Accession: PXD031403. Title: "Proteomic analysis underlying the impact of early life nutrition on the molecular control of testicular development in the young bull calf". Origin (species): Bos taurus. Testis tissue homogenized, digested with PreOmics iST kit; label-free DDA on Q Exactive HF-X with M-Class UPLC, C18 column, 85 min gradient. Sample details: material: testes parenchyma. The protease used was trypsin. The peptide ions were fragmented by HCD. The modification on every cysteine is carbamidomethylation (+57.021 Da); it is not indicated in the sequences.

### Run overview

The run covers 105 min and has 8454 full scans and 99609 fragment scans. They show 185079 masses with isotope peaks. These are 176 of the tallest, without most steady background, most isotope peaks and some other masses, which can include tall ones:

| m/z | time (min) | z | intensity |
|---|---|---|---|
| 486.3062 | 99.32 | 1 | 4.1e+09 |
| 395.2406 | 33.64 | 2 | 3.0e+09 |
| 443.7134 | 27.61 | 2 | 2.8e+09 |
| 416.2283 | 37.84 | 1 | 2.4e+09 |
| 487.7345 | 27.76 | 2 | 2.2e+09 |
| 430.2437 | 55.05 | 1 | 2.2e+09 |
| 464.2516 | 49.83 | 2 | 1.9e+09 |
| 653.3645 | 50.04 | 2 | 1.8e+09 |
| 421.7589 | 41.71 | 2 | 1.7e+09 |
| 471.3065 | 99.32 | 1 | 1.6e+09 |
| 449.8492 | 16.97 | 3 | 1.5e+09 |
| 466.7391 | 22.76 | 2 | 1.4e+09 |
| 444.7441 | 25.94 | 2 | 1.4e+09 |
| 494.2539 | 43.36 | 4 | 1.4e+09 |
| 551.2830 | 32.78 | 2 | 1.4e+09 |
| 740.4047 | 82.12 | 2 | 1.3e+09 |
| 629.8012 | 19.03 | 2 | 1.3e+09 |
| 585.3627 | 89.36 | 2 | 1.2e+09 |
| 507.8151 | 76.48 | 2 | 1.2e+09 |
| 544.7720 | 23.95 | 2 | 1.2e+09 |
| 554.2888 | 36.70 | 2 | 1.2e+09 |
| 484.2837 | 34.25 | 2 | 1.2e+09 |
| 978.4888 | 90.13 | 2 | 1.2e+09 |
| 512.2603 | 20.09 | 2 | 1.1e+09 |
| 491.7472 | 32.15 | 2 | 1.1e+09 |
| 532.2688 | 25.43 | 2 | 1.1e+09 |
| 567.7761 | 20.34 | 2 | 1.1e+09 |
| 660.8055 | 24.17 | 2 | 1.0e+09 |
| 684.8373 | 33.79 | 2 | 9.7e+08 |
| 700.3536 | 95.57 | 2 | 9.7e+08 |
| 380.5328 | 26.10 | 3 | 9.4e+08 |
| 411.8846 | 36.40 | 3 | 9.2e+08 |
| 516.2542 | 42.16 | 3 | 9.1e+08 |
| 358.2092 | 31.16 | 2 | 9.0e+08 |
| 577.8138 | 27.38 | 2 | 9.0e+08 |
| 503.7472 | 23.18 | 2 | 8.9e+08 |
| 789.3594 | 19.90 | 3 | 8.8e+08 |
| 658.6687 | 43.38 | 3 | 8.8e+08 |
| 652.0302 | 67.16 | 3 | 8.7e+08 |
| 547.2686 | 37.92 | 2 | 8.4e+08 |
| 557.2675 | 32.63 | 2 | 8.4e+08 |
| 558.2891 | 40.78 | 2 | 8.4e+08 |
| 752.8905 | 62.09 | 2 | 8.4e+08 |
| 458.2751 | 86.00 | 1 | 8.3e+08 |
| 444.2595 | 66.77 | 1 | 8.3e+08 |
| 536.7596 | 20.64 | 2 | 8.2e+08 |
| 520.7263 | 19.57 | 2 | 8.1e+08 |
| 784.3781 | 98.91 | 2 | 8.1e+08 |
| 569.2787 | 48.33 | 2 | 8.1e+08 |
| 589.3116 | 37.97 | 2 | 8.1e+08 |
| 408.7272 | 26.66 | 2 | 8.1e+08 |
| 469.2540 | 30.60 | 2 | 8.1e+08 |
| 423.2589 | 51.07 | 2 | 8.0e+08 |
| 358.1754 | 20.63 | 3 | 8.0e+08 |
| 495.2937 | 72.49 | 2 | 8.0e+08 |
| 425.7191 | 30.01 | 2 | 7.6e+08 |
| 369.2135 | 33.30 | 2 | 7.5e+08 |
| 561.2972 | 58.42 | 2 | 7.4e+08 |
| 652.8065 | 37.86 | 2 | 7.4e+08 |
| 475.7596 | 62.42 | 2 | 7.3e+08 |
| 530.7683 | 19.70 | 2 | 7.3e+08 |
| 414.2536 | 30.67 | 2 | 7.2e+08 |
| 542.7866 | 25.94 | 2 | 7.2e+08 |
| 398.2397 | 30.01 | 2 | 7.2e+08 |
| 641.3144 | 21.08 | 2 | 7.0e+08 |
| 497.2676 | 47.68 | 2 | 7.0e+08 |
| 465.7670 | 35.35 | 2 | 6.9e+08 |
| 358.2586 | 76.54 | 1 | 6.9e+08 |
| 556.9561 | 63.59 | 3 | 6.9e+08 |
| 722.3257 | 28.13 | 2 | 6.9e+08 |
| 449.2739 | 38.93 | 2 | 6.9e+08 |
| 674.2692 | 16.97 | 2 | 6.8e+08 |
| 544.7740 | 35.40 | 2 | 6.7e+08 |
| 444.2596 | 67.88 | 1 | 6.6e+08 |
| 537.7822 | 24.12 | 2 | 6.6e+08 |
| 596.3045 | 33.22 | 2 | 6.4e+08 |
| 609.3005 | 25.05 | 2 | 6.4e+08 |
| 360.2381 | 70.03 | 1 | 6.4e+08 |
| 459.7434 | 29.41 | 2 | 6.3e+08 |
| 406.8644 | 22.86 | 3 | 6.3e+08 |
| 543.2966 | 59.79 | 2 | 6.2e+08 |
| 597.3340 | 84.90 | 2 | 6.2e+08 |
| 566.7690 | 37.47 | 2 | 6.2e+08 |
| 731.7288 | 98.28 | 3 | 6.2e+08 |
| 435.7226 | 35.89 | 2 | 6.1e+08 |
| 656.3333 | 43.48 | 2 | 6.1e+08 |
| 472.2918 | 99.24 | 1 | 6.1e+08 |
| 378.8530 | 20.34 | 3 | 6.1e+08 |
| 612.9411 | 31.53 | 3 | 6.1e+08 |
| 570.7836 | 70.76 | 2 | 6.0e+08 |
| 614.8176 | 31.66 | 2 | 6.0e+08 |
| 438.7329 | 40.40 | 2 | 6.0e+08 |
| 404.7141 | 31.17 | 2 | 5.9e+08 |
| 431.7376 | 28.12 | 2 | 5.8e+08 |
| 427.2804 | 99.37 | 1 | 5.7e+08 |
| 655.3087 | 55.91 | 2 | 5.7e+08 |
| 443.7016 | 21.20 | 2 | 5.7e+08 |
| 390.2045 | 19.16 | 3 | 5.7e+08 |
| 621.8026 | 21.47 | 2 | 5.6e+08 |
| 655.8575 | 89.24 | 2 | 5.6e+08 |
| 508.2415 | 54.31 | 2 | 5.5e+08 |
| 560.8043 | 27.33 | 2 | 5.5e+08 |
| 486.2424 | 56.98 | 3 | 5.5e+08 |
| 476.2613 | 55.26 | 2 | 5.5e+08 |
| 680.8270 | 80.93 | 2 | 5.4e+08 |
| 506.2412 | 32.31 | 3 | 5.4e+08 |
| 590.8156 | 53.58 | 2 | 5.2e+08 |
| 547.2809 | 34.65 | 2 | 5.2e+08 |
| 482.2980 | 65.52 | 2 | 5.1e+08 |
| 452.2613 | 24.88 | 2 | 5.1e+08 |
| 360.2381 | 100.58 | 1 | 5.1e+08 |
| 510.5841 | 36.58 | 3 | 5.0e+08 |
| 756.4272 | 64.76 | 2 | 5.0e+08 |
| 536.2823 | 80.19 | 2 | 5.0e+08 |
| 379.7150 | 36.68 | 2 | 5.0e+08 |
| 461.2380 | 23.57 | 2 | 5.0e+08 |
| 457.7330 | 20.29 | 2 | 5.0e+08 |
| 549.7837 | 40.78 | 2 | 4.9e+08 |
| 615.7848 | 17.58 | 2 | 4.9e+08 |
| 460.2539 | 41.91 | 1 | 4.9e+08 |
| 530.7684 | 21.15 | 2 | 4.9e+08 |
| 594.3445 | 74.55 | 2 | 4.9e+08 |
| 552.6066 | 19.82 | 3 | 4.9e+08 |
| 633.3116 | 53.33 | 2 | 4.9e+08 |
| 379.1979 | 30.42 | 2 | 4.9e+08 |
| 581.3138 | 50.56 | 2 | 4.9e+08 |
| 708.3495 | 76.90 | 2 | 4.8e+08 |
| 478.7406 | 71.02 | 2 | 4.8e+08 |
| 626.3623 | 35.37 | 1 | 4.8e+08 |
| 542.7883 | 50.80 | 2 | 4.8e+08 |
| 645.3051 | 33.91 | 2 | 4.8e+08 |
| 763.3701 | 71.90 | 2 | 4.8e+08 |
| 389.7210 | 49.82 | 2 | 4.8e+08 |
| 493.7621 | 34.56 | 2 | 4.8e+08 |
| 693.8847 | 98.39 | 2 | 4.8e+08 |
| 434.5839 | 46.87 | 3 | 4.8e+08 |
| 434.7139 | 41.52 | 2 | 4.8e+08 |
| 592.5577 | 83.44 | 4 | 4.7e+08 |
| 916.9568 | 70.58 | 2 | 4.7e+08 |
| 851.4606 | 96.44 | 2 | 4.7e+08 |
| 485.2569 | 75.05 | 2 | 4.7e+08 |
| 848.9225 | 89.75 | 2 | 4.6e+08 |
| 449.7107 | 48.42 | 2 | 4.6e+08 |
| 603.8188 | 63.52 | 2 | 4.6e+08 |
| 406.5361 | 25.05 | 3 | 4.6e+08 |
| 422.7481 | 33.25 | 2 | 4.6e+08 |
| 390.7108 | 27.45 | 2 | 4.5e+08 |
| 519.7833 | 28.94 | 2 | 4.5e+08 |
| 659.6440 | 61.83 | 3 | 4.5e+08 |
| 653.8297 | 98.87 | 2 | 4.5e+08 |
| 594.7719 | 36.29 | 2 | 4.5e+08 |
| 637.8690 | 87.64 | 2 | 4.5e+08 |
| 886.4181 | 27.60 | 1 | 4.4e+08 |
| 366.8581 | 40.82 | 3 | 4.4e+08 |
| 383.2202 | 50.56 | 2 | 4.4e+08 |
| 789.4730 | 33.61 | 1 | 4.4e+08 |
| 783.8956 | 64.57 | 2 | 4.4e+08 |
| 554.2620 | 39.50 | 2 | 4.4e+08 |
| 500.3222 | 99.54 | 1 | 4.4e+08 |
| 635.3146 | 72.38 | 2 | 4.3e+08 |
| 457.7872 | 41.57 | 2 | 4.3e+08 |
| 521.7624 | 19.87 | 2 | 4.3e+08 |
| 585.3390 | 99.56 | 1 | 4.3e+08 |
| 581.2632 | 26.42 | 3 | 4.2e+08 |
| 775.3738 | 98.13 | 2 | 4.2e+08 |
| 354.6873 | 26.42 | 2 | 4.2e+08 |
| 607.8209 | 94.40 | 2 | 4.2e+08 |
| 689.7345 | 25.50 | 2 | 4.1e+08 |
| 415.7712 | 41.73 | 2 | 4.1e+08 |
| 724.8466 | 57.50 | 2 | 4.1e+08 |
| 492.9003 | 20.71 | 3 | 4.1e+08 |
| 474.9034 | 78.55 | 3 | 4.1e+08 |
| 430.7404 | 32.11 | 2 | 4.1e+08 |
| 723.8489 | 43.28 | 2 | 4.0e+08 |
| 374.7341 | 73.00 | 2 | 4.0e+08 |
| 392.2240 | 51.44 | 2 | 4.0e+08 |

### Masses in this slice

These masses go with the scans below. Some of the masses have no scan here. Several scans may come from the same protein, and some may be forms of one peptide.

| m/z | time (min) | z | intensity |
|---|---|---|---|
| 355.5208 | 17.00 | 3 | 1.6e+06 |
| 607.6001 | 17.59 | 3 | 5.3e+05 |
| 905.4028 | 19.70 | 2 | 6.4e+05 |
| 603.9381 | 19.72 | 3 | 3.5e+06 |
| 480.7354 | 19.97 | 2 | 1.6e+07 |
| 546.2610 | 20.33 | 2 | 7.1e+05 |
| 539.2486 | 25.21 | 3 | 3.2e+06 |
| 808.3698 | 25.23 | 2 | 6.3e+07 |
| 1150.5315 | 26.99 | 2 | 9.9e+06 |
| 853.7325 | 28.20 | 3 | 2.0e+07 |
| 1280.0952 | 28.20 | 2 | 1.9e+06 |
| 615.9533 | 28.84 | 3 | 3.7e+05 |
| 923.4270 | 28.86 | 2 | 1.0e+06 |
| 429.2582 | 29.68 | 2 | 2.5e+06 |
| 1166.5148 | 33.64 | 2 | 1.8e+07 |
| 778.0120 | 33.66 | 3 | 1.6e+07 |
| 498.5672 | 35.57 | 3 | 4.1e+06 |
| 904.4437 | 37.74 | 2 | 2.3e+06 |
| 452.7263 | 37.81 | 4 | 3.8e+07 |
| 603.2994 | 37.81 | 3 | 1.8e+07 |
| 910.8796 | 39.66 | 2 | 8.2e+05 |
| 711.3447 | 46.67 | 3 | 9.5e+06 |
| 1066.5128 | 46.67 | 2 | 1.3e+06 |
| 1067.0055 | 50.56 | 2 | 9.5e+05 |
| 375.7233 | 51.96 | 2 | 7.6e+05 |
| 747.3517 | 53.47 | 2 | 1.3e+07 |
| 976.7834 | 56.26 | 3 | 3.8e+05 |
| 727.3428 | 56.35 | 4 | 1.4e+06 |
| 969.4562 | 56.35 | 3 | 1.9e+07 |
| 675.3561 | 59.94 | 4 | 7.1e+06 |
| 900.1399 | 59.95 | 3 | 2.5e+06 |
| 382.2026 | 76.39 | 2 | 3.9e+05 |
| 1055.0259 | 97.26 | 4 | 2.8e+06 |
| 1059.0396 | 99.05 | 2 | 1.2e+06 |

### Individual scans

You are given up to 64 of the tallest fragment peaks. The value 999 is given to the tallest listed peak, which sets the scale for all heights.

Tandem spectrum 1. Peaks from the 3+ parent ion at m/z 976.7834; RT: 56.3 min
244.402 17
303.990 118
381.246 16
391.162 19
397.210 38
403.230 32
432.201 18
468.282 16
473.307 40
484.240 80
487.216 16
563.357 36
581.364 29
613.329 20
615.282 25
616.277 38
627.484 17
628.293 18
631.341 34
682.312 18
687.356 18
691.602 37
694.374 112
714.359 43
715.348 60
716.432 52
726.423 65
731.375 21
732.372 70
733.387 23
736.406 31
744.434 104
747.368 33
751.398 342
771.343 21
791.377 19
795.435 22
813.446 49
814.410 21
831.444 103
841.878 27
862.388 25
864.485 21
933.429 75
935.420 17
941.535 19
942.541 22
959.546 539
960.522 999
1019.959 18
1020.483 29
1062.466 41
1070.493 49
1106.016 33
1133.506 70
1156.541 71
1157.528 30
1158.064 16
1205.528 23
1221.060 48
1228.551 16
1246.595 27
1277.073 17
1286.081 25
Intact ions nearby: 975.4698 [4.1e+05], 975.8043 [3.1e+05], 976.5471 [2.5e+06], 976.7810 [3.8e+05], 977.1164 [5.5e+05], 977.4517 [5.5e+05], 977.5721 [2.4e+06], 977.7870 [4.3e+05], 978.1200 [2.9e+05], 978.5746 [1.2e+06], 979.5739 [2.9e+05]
Labelled peaks: 933.43 is y9 | 1156.54 is y22^2 | 1133.51 is y11 | 1070.49 is y20^2 | 1221.06 is y23^2 | 1062.47 is y10 | 747.37 is y7 | 1106.02 is y21^2 | 403.23 is y4 | 1246.60 is y12 | 615.28 is y12-17^2 | 862.39 is y8 | 771.34 is b8-18 | 1019.96 is y19^2 | 1277.07 is y24-17^2
Proposed peptide: LGSTEETATDVQTQAQLAEADSQEAGQK + a sodium ion in place of a proton (+21.982 Da) (site open) [uncertain]
Source protein: A-kinase anchoring protein 12 (AKAP12, A0A3Q1MSB2), if the peptide is right

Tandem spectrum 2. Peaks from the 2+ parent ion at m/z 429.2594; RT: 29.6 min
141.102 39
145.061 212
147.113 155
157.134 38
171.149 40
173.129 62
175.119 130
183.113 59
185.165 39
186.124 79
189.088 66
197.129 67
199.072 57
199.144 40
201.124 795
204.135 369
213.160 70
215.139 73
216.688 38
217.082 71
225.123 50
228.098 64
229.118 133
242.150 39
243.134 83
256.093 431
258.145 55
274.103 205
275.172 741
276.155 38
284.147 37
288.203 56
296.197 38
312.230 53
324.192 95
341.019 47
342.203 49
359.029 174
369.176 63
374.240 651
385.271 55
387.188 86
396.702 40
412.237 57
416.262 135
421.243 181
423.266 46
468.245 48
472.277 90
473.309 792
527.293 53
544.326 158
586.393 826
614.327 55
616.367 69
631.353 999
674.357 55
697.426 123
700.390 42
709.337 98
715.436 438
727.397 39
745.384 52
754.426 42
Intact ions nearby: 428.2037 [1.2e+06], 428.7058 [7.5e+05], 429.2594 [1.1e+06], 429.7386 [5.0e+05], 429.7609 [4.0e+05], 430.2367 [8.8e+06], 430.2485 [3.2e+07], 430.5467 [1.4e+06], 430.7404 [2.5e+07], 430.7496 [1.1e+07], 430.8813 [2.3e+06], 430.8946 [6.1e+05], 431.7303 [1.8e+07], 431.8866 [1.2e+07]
Labelled peaks: 275.17 is y3 | 204.14 is y2 | 147.11 is y1 | 186.12 is y2-18 | 616.37 is y6 | 258.15 is y3-17 | 225.12 is b2-17 | 242.15 is b2 | 727.40 is y7-17
Proposed peptide: LQEVIAGK [probable]
Source protein: Breast cancer metastasis-suppressor 1-like protein (BRMS1L, A4FV29)
Likely co-fragmented peptide: GSELVVAGK [z=2] - 145.06 is b2 | 274.10 is b3 | 374.24 is y4 | 387.19 is b4 | 473.31 is y5 | 586.39 is y6 | 715.44 is y7

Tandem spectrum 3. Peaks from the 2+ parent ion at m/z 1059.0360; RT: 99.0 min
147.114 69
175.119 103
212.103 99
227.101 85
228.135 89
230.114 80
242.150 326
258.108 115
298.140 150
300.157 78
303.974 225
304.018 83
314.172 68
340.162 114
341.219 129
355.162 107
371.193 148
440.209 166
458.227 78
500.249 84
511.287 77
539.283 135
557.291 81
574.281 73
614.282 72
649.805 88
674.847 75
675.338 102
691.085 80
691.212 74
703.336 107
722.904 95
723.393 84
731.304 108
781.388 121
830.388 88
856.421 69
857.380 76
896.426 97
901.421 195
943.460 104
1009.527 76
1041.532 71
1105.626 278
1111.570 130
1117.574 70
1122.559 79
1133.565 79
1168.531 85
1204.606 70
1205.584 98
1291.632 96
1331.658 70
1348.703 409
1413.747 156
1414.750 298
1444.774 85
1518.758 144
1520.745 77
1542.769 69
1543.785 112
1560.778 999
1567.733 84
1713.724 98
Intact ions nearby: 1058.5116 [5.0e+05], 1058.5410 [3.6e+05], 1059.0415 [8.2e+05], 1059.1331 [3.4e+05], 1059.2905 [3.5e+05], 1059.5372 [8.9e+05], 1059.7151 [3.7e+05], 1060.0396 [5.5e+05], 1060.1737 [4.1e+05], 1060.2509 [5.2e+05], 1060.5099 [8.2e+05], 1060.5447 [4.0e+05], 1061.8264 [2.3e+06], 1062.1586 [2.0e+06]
Labelled peaks: 1560.78 is y13 | 1348.70 is y11 | 242.15 is b2 | 440.21 is b4-18 | 371.19 is b3 | 539.28 is b5-18 | 781.39 is y6 | 175.12 is y1 | 896.43 is y7 | 557.29 is b5 | 458.23 is b4 | 1009.53 is y8 | 674.85 is y11^2 | 1331.66 is y11-17 | 1204.61 is b11-17 | 1542.77 is y13-18
Proposed peptide: LQESVPDPELIDLIYCGR [probable]

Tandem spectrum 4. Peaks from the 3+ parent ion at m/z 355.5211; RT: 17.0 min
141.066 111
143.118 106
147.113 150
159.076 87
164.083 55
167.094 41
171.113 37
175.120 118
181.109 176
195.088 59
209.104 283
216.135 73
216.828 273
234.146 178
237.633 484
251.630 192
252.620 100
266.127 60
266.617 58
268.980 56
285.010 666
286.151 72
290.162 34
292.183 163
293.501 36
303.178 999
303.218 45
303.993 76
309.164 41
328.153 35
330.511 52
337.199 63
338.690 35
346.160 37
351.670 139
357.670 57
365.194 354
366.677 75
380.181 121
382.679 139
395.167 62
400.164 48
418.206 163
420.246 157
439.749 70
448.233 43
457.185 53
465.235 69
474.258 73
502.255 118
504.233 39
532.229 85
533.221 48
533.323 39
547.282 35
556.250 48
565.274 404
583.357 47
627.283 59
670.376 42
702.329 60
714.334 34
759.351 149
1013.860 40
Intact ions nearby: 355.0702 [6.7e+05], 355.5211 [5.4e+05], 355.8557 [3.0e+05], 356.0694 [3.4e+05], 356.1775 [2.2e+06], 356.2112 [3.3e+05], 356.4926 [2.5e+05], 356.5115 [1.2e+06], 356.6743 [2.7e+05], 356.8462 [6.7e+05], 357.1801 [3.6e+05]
Labelled peaks: 234.15 is y2 | 420.25 is y4 | 147.11 is y1 | 159.08 is a2 | 532.23 is b5 | 366.68 is b7^2 | 216.14 is y2-18 | 439.75 is y8^2 | 395.17 is b4 | 266.62 is b5^2 | 357.67 is b7-18^2 | 504.23 is a5 | 533.32 is y5 | 293.50 is y8^3 | 714.33 is b7-18
Proposed peptide: GEHAHLSVSK [probable]
Source protein: A-kinase anchoring protein 12 (AKAP12, A0A3Q1MSB2)

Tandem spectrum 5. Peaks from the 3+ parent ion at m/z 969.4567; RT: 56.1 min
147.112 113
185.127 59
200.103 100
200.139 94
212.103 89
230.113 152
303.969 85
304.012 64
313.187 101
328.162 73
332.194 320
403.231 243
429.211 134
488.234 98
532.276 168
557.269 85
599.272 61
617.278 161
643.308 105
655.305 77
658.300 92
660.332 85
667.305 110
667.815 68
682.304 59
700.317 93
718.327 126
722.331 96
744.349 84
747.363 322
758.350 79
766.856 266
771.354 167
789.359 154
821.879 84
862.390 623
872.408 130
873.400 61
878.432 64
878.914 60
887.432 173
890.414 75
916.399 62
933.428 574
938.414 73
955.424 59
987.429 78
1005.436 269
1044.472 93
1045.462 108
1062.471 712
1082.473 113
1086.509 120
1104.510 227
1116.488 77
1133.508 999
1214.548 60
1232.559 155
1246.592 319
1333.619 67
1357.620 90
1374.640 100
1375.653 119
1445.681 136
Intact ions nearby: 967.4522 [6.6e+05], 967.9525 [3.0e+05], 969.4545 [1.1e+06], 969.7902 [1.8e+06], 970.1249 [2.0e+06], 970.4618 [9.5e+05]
Labelled peaks: 1133.51 is y11 | 1062.47 is y10 | 862.39 is y8 | 933.43 is y9 | 747.36 is y7 | 332.19 is y3 | 1246.59 is y12 | 1005.44 is b10 | 403.23 is y4 | 1104.51 is b11 | 532.28 is y5 | 771.35 is b8-18 | 617.28 is b6 | 1232.56 is b12 | 789.36 is b8 | 230.11 is QT internal | 1445.68 is y14 | 429.21 is QTQA internal | 872.41 is b9-18 | 718.33 is b7 | 1375.65 is y13+i | 147.11 is y1 | 643.31 is y6-17 | 313.19 is AQL internal | 200.10 is QA internal | 1374.64 is y13 | 488.23 is b5 | 700.32 is b7-18 | 1357.62 is y13-17 | 212.10 is QT-18 internal | 660.33 is y6 | 987.43 is b10-18 | 1116.49 is y11-17 | 890.41 is b9 | 328.16 is QAQ internal | 1333.62 is b13 | 916.40 is y9-17 | 599.27 is b6-18 | 1214.55 is b12-18 | 185.13 is LA internal
Proposed peptide: LGSTEETATDVQTQAQLAEADSQEAGQK [secure]
Source protein: A-kinase anchoring protein 12 (AKAP12, A0A3Q1MSB2)

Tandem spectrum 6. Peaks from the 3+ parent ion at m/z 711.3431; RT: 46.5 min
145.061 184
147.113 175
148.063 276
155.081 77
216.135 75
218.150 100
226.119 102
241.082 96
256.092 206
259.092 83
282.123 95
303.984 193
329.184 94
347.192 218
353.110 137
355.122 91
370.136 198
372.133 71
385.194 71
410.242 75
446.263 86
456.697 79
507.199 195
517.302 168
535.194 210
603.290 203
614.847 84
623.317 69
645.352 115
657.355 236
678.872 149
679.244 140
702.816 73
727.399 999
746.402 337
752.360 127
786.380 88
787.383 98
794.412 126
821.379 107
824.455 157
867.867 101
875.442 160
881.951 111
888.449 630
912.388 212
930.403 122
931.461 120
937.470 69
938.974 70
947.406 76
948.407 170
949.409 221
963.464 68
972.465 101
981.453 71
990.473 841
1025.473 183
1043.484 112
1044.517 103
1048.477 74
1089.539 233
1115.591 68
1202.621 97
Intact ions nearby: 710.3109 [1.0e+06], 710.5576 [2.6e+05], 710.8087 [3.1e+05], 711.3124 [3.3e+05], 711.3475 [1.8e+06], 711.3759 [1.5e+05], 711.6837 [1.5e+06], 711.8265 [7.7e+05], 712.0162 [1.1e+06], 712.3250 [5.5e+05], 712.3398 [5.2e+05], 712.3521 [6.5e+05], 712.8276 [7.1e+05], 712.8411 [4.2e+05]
Labelled peaks: 990.47 is y9 | 746.40 is y7 | 1089.54 is y10 | 347.19 is y3 | 912.39 is b8-18 | 1025.47 is b9-18 | 147.11 is y1 | 517.30 is y5 | 875.44 is y8 | 752.36 is b7-18 | 930.40 is b8 | 645.35 is y6 | 1043.48 is b9 | 821.38 is y15-17^2 | 972.47 is y9-18 | 218.15 is y2 | 1202.62 is y11 | 241.08 is b2-18 | 329.18 is y3-18 | 446.26 is y4 | 259.09 is b2 | 456.70 is b8-18^2 | 937.47 is y17^2
Proposed peptide: EESKPQACLVDETQAVEAK [secure]
Source protein: A-kinase anchoring protein 12 (AKAP12, A0A3Q1MSB2)

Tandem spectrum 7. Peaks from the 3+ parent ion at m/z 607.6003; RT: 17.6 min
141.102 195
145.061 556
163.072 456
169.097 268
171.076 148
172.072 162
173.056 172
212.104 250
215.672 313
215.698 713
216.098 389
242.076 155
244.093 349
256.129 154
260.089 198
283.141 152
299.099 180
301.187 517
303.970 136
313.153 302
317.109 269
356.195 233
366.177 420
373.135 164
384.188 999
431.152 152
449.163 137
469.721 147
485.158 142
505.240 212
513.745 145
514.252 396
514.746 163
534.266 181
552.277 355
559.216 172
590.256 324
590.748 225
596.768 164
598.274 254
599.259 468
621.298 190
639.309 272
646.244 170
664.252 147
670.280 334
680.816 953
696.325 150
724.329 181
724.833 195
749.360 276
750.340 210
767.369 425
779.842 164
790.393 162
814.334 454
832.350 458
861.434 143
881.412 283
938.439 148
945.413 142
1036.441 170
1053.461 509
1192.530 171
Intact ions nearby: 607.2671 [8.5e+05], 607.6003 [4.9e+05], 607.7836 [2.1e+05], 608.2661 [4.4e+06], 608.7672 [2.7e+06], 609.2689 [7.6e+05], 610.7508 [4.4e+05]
Labelled peaks: -
Proposed peptide: no reliable match

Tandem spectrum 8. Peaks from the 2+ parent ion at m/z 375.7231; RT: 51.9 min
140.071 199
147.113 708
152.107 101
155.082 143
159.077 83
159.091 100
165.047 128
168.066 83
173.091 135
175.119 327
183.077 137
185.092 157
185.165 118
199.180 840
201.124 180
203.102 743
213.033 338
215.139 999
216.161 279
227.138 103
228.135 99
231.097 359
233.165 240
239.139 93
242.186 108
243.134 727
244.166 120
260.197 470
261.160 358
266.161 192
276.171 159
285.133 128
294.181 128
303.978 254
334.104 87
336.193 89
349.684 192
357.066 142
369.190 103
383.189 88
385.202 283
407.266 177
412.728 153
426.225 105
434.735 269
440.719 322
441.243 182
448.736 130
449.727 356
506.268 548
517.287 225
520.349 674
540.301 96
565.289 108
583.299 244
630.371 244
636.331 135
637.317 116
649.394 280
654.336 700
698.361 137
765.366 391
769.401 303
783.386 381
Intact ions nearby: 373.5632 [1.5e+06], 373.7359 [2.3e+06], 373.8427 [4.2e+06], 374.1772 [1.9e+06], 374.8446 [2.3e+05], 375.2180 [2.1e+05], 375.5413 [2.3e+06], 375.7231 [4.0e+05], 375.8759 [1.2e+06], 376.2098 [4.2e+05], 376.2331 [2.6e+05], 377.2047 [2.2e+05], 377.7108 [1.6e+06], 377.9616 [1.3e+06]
Labelled peaks: -
Proposed peptide: no confident match

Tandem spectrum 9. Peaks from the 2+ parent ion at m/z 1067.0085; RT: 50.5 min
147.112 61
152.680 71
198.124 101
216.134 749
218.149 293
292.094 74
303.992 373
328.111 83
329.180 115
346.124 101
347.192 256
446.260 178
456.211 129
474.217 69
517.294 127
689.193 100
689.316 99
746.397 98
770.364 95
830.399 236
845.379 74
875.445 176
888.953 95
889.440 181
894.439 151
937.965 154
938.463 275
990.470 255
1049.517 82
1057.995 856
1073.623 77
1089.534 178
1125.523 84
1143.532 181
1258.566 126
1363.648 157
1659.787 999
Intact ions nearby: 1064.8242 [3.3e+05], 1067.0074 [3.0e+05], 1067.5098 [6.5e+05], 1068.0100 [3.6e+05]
Labelled peaks: -
Proposed peptide: unidentified

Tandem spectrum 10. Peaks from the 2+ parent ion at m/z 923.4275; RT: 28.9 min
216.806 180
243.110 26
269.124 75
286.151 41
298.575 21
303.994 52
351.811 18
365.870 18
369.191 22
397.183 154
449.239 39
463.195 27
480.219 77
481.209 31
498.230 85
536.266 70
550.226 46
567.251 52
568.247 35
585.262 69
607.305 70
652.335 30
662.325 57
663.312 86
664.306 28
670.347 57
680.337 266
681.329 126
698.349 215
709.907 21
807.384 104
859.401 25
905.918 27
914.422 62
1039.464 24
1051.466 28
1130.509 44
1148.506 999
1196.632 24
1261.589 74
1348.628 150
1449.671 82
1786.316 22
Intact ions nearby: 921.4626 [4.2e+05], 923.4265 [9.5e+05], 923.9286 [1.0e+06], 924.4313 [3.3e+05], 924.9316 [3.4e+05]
Labelled peaks: 1148.51 is y12 | 680.34 is b7-18 | 698.35 is b7 | 397.18 is b4 | 1348.63 is y14 | 807.38 is y9 | 498.23 is b5 | 1449.67 is y15 | 480.22 is b5-18 | 269.12 is b3 | 1261.59 is y13 | 607.31 is y7 | 536.27 is y6 | 585.26 is b6 | 914.42 is p-18^2 | 670.35 is a7 | 567.25 is b6-18 | 449.24 is y5 | 243.11 is NQ internal | 1039.46 is b10
Proposed peptide: PGNQTSIPEDAEASGGSTK [secure]
Source protein: A-kinase anchoring protein 12 (AKAP12, A0A3Q1MSB2)

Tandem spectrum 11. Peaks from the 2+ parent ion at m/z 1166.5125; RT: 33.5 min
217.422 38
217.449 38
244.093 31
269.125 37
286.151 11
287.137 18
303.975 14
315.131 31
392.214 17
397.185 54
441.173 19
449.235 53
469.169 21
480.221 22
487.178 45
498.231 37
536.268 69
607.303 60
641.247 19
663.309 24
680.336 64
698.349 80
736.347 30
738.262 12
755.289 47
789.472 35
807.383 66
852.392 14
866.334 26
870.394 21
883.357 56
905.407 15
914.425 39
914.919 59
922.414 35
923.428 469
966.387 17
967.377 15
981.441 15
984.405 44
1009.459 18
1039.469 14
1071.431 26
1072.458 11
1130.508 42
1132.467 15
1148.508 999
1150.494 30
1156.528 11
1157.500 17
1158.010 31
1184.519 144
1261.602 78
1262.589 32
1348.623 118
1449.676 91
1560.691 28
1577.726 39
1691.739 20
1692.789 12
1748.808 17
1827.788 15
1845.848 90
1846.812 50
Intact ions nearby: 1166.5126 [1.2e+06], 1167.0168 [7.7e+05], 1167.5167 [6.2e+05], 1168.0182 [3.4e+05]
Relative to scan 10, the neutral mass is about 486.17 Da heavier. Shared peaks include that scan's y5, y6, y7, y9, y12, y13, y14 and y15. Shifted by that mass: that scan's b3 to 755.29 (b9 here), b4 to 883.36 (b10 here), b5 to 984.41 (b11 here), b6 to 1071.43 (b12 here), b7 to 1184.52 (b13 here).
Labelled peaks: 1148.51 is y12 | 923.43 is y19^2 | 1184.52 is b13 | 1348.62 is y14 | 1449.68 is y15 | 1845.85 is y19 | 1261.60 is y13 | 536.27 is y6 | 807.38 is y9 | 607.30 is y7 | 914.92 is y19-17^2 | 883.36 is b10 | 397.19 is PGNQ internal | 449.24 is y5 | 755.29 is b9 | 487.18 is b6 | 984.41 is b11 | 1130.51 is y12-18 | 1577.73 is y16 | 914.43 is y19-18^2 | 269.13 is PGN internal | 498.23 is PGNQT internal | 922.41 is y10 | 1158.01 is p-17^2 | 315.13 is b4 | 244.09 is b3 | 736.35 is y8 | 1560.69 is y16-17 | 1071.43 is b12 | 866.33 is b10-17 | 469.17 is b6-18 | 641.25 is b8 | 287.14 is a4 | 1009.46 is y21^2 | 1157.50 is p-18^2 | 966.39 is b11-18 | 392.21 is y4 | 1748.81 is y18 | 967.38 is b11-17 | 738.26 is b9-17 | 1156.53 is a13
Proposed peptide: GDAAGDPGNQTSIPEDAEASGGSTK [secure]
Source protein: A-kinase anchoring protein 12 (AKAP12, A0A3Q1MSB2)

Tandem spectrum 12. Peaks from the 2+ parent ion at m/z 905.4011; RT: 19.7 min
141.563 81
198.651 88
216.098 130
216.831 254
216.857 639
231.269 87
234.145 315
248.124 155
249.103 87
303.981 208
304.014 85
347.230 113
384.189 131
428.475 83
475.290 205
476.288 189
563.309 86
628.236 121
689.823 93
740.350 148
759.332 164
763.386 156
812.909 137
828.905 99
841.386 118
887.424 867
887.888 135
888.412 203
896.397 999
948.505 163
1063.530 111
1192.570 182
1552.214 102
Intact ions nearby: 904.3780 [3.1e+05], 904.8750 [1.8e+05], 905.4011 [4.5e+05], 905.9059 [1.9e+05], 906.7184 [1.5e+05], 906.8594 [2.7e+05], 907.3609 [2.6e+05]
Labelled peaks: 896.40 is p-18^2 | 234.15 is y2 | 1192.57 is y11 | 948.51 is y9 | 763.39 is y7 | 740.35 is y14^2 | 347.23 is y3 | 1063.53 is y10 | 689.82 is y13^2 | 563.31 is y5
Proposed peptide: ESNTGEEDGKAESEISK [secure]
Source protein: A-kinase anchoring protein 12 (AKAP12, A0A3Q1MSB2)

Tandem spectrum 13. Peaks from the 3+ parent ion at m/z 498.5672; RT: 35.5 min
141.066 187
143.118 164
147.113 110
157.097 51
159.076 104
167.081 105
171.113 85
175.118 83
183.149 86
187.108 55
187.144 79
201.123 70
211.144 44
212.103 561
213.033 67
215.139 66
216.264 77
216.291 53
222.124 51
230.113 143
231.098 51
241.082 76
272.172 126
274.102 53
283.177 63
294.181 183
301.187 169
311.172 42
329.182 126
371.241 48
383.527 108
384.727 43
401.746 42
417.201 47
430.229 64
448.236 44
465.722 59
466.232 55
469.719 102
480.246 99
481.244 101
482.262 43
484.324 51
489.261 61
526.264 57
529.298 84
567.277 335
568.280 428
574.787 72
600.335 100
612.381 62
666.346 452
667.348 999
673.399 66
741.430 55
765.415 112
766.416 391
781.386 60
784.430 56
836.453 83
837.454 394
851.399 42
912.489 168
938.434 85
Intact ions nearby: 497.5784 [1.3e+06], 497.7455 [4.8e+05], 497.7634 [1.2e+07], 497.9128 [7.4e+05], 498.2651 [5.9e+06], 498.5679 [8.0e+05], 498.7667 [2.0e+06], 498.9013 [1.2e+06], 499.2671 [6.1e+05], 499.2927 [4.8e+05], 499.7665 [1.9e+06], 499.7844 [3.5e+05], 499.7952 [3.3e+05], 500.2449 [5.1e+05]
Labelled peaks: 383.53 is y11^3 | 469.72 is y9^2 | 938.43 is y9 | 241.08 is b2-18 | 574.79 is y11^2 | 201.12 is y2-18 | 526.26 is y10^2 | 231.10 is a2 | 417.20 is y8-18^2 | 851.40 is y8
Proposed peptide: EESPLSTGEHAHLS [favoured]
Source protein: A-kinase anchoring protein 12 (AKAP12, A0A3Q1MSB2), if the peptide is right

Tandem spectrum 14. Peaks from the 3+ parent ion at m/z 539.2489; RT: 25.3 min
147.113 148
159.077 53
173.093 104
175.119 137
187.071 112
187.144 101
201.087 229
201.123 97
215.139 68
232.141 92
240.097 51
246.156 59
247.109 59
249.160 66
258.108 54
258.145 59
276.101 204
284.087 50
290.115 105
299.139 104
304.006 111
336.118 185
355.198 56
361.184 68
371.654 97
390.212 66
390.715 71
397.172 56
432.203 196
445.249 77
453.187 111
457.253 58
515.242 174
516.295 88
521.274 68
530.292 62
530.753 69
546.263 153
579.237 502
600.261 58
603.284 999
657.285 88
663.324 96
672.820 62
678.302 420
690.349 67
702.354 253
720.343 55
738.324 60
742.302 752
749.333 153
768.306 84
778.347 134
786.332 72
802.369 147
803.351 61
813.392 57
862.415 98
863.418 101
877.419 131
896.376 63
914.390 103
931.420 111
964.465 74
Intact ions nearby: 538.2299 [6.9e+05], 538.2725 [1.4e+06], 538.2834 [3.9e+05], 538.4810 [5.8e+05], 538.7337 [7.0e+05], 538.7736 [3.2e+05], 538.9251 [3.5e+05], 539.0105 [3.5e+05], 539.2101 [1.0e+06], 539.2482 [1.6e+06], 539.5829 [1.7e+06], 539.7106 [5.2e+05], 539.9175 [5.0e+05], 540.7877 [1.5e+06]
Labelled peaks: 603.28 is y6 | 702.35 is y7 | 546.26 is y5 | 175.12 is y1 | 914.39 is b9 | 232.14 is y2 | 657.29 is b7 | 786.33 is b8 | 361.18 is y3 | 896.38 is b9-18 | 600.26 is b6 | 813.39 is y8-17 | 258.11 is b2 | 240.10 is b2-18
Proposed peptide: QELGGDGEQVGGQEGR [secure]
Source protein: A-kinase anchoring protein 12 (AKAP12, A0A3Q1MSB2)

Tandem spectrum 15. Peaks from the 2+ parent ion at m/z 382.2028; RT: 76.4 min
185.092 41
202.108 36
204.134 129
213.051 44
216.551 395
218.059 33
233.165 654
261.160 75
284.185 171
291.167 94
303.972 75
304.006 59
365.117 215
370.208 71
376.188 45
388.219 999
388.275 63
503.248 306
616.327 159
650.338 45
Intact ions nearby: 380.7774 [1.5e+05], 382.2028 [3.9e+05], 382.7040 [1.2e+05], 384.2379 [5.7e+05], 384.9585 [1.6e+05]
Labelled peaks: 388.22 is y4 | 233.17 is a2 | 503.25 is y5 | 204.13 is y2 | 291.17 is y3 | 261.16 is b2 | 370.21 is y4-18 | 376.19 is b3 | 185.09 is PS internal
Proposed peptide: LFDPSGK [probable]
Source protein: Myosin light chain 7 (MYL7, A0AAA9SXS0)

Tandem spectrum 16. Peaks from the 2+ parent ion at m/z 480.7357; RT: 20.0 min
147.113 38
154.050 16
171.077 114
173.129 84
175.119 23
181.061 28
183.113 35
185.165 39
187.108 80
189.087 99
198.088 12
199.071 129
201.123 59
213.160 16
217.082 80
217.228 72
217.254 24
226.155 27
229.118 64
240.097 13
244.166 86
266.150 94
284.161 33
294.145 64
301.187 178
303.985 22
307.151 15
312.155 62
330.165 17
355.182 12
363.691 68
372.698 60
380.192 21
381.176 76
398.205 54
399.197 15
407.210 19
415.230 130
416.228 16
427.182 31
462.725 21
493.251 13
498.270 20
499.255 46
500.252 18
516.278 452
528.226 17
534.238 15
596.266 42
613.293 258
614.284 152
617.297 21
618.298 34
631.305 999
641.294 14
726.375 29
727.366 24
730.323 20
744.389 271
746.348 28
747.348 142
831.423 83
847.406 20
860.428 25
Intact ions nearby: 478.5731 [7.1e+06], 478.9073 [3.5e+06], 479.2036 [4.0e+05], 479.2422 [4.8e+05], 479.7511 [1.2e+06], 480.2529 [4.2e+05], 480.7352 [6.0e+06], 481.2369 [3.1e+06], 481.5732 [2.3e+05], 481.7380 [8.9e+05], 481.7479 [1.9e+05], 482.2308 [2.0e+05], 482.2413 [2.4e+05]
Labelled peaks: 631.31 is y6 | 516.28 is y5 | 744.39 is y7 | 613.29 is y6-18 | 301.19 is y3 | 614.28 is y6-17 | 415.23 is y4 | 199.07 is b2-18 | 189.09 is a2 | 244.17 is y2 | 173.13 is SL-28 internal | 831.42 is y8 | 217.08 is b2 | 363.69 is y7-18^2 | 229.12 is LD internal | 312.16 is b3-18 | 372.70 is y7^2 | 201.12 is SL internal | 398.21 is y4-17 | 499.26 is y5-17 | 147.11 is y1 | 183.11 is SL-18 internal | 284.16 is y3-17 | 427.18 is b4-18 | 726.38 is y7-18 | 226.16 is y2-18 | 727.37 is y7-17 | 498.27 is y5-18 | 407.21 is y8-18^2 | 330.17 is b3 | 528.23 is b5-18 | 307.15 is y6-18^2
Proposed peptide: ESLDTNGPK [secure]
Source protein: A-kinase anchoring protein 12 (AKAP12, A0A3Q1MSB2)

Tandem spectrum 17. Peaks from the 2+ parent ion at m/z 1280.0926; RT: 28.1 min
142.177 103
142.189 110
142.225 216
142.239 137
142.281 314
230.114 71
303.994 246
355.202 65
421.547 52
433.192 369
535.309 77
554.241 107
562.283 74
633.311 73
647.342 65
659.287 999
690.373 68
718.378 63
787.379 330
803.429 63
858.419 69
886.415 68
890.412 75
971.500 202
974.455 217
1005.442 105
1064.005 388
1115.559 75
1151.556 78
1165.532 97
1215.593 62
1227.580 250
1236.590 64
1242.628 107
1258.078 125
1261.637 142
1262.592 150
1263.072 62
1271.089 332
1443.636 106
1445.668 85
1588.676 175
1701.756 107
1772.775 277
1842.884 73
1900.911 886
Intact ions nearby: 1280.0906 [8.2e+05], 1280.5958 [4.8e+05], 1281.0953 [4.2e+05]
Labelled peaks: 659.29 is y6 | 1900.91 is b16 | 1064.01 is b18^2 | 433.19 is y4 | 1271.09 is p-18^2 | 787.38 is y7 | 1772.78 is b15 | 1227.58 is b21^2 | 971.50 is y9 | 1588.68 is b13 | 1701.76 is b14 | 1242.63 is y11 | 554.24 is PEPTE internal | 1165.53 is y20^2 | 1842.88 is y16 | 230.11 is b2 | 858.42 is y8
Proposed peptide: TQTQEETQNQERDLAKPEPTES [probable]
Source protein: A-kinase anchoring protein 12 (AKAP12, A0A3Q1MSB2)

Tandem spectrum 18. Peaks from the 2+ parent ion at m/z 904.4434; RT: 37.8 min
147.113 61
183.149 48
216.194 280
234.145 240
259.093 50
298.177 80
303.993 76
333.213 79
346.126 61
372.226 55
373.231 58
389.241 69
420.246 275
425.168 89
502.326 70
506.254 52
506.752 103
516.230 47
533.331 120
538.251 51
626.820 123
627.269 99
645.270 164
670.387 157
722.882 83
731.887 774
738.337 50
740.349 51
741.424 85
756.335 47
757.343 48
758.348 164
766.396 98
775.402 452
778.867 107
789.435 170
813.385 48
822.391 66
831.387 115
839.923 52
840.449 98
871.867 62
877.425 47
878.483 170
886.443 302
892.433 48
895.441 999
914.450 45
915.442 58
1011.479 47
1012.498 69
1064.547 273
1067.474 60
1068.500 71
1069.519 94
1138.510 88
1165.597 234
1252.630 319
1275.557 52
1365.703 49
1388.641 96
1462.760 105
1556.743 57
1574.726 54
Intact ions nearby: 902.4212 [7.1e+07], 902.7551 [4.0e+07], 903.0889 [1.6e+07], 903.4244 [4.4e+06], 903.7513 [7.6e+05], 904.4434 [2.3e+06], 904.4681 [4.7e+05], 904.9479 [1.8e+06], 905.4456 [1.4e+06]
Against scan 4, the neutral mass is about 743.33 Da heavier. Recurring here: that scan's y1, y2, y4 and y5. Moved by the same mass, divided by the ion's charge: scan 4's b4 to 1138.51 (b11 here), b5 to 1275.56 (b12 here), b7^2 to 738.34 (b14^2 here).
Labelled peaks: 895.44 is p-18^2 | 731.89 is y14^2 | 775.40 is y15^2 | 1252.63 is y12 | 420.25 is y4 | 1064.55 is y10 | 234.15 is y2 | 1165.60 is y11 | 878.48 is y8 | 670.39 is y6 | 626.82 is y12^2 | 533.33 is y5 | 831.39 is b16^2 | 778.87 is b15-18^2 | 1462.76 is y14 | 766.40 is y15-18^2 | 1388.64 is b13 | 425.17 is b4-18 | 1138.51 is b11 | 741.42 is y7 | 722.88 is y14-18^2 | 298.18 is SPL internal | 333.21 is y3 | 822.39 is b16-18^2 | 346.13 is b3 | 147.11 is y1 | 1067.47 is b10 | 1556.74 is b15-18 | 839.92 is y16^2 | 1275.56 is b12 | 538.25 is b5-18 | 738.34 is b14^2 | 259.09 is b2 | 1365.70 is y13
Proposed peptide: EESPLSTGEHAHLSVSK [secure]
Source protein: A-kinase anchoring protein 12 (AKAP12, A0A3Q1MSB2)

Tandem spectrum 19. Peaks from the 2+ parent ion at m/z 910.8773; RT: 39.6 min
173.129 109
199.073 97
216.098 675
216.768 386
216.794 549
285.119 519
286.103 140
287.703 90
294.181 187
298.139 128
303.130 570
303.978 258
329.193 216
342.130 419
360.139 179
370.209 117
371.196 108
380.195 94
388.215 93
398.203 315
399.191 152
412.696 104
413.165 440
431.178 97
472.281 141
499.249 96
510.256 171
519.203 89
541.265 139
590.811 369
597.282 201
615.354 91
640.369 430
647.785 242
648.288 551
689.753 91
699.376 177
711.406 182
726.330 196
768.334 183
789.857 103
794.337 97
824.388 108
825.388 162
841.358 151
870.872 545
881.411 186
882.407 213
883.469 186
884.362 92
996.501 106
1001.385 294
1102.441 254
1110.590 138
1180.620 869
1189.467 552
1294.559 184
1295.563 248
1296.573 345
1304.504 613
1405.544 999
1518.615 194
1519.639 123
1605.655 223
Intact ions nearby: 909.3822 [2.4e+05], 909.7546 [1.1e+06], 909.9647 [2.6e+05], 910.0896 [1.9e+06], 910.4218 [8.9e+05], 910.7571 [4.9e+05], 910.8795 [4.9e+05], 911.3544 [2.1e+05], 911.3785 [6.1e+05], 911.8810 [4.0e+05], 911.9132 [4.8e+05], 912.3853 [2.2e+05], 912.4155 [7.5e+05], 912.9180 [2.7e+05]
Labelled peaks: 1405.54 is y12 | 216.10 is b2 | 1304.50 is y11 | 303.13 is b3 | 1189.47 is y10 | 285.12 is b3-18 | 398.20 is b4-18 | 1001.39 is y8 | 1102.44 is y9 | 1605.66 is y14 | 597.28 is y5 | 726.33 is y6 | 1518.62 is y13 | 294.18 is y2 | 510.26 is y4 | 399.19 is b4-17 | 841.36 is y7 | 286.10 is b3-17 | 199.07 is b2-17 | 794.34 is y14-18^2 | 499.25 is b5-18
Proposed peptide: TNSLTDSTCDESSEFK [secure]
Source protein: E3 ubiquitin-protein ligase MYCBP2 (MYCBP2, A0AAA9SEE8)

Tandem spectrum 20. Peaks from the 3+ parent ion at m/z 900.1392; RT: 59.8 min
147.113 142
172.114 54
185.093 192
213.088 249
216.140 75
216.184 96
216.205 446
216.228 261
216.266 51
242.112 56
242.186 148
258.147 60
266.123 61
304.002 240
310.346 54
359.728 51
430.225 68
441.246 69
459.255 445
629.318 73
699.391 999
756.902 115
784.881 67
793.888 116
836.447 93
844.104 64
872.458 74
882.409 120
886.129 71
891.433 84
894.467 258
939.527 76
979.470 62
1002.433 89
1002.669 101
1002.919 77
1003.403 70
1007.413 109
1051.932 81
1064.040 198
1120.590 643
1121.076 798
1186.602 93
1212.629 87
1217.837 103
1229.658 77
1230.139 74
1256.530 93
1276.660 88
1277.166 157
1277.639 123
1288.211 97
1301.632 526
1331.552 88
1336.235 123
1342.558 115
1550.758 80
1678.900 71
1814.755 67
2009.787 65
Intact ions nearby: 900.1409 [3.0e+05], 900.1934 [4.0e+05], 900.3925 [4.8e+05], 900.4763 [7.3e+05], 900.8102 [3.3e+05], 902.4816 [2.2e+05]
Labelled peaks: 699.39 is y12^2 | 1120.59 is b21^2 | 1301.63 is b13 | 459.26 is y4 | 894.47 is p-17^3 | 1064.04 is b20^2 | 185.09 is PS internal | 1277.17 is b24^2+i | 147.11 is y1 | 756.90 is y13^2 | 1186.60 is b12 | 1276.66 is b24^2 | 1212.63 is b23^2 | 441.25 is y4-18 | 430.23 is b5 | 784.88 is b15-17^2 | 258.15 is y2-17
Proposed peptide: VAATSIEGSRVDDQRLEEVALPSQK [probable]
Source protein: A-kinase anchoring protein 12 (AKAP12, A0A3Q1MSB2)

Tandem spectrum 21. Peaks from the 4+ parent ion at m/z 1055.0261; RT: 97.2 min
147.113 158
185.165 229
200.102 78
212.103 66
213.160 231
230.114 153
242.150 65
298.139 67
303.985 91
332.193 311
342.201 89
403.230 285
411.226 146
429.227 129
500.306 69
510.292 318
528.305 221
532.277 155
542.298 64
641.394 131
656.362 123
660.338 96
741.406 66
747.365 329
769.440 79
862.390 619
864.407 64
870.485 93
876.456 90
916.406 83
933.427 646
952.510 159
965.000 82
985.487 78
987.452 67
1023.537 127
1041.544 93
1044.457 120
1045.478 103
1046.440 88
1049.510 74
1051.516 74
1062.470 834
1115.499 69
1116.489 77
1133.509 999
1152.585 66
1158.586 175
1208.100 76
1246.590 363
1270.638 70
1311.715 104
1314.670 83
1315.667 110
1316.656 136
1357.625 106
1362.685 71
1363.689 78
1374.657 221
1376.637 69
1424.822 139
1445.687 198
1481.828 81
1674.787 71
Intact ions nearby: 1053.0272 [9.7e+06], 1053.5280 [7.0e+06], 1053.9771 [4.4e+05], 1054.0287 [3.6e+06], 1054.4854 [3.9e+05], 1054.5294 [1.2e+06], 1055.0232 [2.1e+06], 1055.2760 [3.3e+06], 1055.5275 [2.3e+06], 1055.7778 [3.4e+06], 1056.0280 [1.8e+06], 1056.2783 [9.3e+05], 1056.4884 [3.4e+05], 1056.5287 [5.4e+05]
Against scan 5, the neutral mass is about 1310.73 Da heavier. Recurring here: scan 5's y7, y8, y9, y10, y11, y12, y13 and y14.
Labelled peaks: 1133.51 is y11 | 1062.47 is y10 | 933.43 is y9 | 862.39 is y8 | 1246.59 is y12 | 747.37 is y7 | 510.29 is b5-18 | 332.19 is y3 | 403.23 is y4 | 213.16 is b2 | 185.17 is a2 | 528.31 is b5 | 1374.66 is y13 | 1445.69 is y14 | 1158.59 is b22^2 | 147.11 is y1 | 532.28 is y5 | 230.11 is QT internal | 411.23 is b4-18 | 1424.82 is b13 | 641.39 is b6 | 429.23 is b4 | 656.36 is b12^2 | 1044.46 is y10-18 | 1357.63 is y13-17 | 1311.72 is b12 | 660.34 is y6 | 1041.54 is b20-18^2 | 870.49 is b8 | 342.20 is b3 | 916.41 is y9-17 | 1481.83 is b14 | 769.44 is b7 | 200.10 is QA internal | 1116.49 is y11-17 | 1208.10 is b23^2 | 1674.79 is y16 | 1115.50 is y11-18 | 500.31 is a5 | 212.10 is QT-18 internal | 741.41 is b14^2 | 242.15 is IQ internal
Proposed peptide: LVESVIQTAVDRLGSTEETATDVQTQAQLAEADSQEAGQK [secure]
Source protein: A-kinase anchoring protein 12 (AKAP12, A0A3Q1MSB2)

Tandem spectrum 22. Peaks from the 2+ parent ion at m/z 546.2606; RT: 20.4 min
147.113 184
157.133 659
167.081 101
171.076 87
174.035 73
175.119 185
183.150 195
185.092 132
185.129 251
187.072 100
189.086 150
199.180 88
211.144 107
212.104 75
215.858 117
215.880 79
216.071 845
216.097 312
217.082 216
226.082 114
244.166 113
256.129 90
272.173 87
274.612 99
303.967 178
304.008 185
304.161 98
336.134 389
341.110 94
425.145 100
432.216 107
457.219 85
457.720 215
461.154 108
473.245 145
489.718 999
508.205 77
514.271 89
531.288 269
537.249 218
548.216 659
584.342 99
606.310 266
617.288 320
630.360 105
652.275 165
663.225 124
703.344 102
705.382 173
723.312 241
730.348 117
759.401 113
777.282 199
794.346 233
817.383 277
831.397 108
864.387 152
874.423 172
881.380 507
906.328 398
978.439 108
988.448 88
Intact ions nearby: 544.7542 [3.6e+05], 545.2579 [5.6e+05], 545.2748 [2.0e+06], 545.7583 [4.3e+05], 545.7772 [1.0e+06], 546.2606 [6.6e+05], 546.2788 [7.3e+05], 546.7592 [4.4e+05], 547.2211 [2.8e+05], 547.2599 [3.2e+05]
Labelled peaks: 489.72 is y9^2 | 881.38 is y8 | 817.38 is y8-64 | 723.31 is y6 | 794.35 is y7 | 537.25 is y4 | 457.72 is y9-64^2 | 183.15 is a2 | 175.12 is y1 | 652.28 is y5 | 473.25 is y4-64 | 730.35 is y7-64 | 978.44 is y9 | 211.14 is b2 | 256.13 is PSA internal
Proposed peptide: LPSAADM[Oxidation]QSR [secure]
Source protein: E3 ubiquitin-protein ligase MYCBP2 (MYCBP2, A0AAA9SEE8)

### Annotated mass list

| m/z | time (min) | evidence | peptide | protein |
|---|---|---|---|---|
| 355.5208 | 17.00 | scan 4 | GEHAHLSVSK | AKAP12 |
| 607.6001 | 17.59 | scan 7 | no label | - |
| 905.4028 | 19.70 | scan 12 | ESNTGEEDGKAESEISK | AKAP12 |
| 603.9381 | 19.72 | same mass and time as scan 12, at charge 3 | ESNTGEEDGKAESEISK | AKAP12 |
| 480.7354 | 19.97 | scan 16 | ESLDTNGPK | AKAP12 |
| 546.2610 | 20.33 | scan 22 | LPSAADM[Oxidation]QSR | MYCBP2 |
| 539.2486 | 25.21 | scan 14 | QELGGDGEQVGGQEGR | AKAP12 |
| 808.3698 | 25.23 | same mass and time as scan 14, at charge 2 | QELGGDGEQVGGQEGR | AKAP12 |
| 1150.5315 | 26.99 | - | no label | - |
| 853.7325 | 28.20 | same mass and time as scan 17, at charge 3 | TQTQEETQNQERDLAKPEPTES | AKAP12 |
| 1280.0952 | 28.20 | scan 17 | TQTQEETQNQERDLAKPEPTES | AKAP12 |
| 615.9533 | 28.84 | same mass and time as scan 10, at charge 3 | PGNQTSIPEDAEASGGSTK | AKAP12 |
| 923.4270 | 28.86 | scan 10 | PGNQTSIPEDAEASGGSTK | AKAP12 |
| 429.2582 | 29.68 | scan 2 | LQEVIAGK | BRMS1L |
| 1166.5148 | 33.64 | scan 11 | GDAAGDPGNQTSIPEDAEASGGSTK | AKAP12 |
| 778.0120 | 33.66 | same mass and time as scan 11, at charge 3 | GDAAGDPGNQTSIPEDAEASGGSTK | AKAP12 |
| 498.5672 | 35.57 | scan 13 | EESPLSTGEHAHLS (uncertain) | AKAP12, if the peptide is right |
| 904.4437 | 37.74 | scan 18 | EESPLSTGEHAHLSVSK | AKAP12 |
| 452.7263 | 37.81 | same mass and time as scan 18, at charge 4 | EESPLSTGEHAHLSVSK | AKAP12 |
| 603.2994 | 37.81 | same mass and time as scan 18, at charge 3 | EESPLSTGEHAHLSVSK | AKAP12 |
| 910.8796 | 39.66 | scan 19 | TNSLTDSTCDESSEFK | MYCBP2 |
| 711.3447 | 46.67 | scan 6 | EESKPQACLVDETQAVEAK | AKAP12 |
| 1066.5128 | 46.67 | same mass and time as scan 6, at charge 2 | EESKPQACLVDETQAVEAK | AKAP12 |
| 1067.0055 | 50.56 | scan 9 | no label | - |
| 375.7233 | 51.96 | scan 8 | no label | - |
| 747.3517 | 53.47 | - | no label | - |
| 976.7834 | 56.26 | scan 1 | LGSTEETATDVQTQAQLAEADSQEAGQK and a sodium ion in place of a proton (+21.982 Da), position not fixed by the fragments (only a guess) | AKAP12, if the peptide is right |
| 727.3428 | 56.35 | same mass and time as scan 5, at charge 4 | LGSTEETATDVQTQAQLAEADSQEAGQK | AKAP12 |
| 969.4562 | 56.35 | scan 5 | LGSTEETATDVQTQAQLAEADSQEAGQK | AKAP12 |
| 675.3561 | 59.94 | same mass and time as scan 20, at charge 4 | VAATSIEGSRVDDQRLEEVALPSQK | AKAP12 |
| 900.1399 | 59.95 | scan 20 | VAATSIEGSRVDDQRLEEVALPSQK | AKAP12 |
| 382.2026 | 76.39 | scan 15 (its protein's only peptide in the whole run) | LFDPSGK | MYL7 (rests on one peptide) |
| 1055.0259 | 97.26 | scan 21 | LVESVIQTAVDRLGSTEETATDVQTQAQLAEADSQEAGQK | AKAP12 |
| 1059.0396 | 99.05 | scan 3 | LQESVPDPELIDLIYCGR | - |

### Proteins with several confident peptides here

- Scans 4, 5, 6, 10, 11, 12, 14, 16, 17, 18, 20 and 21: 12 peptides of A-kinase anchoring protein 12 (AKAP12, A0A3Q1MSB2). These scans cover residues 1472-1504, 1512-1551, 1555-1573, 1580-1596, 1605-1629, 1664-1697 and 1719-1740 of its 1740 residues. Scans 1 and 13 may belong here too.
- Scans 19 and 22: 2 peptides of E3 ubiquitin-protein ligase MYCBP2 (MYCBP2, A0AAA9SEE8). These scans cover residues 1159-1168 and 3037-3052 of its 4771 residues.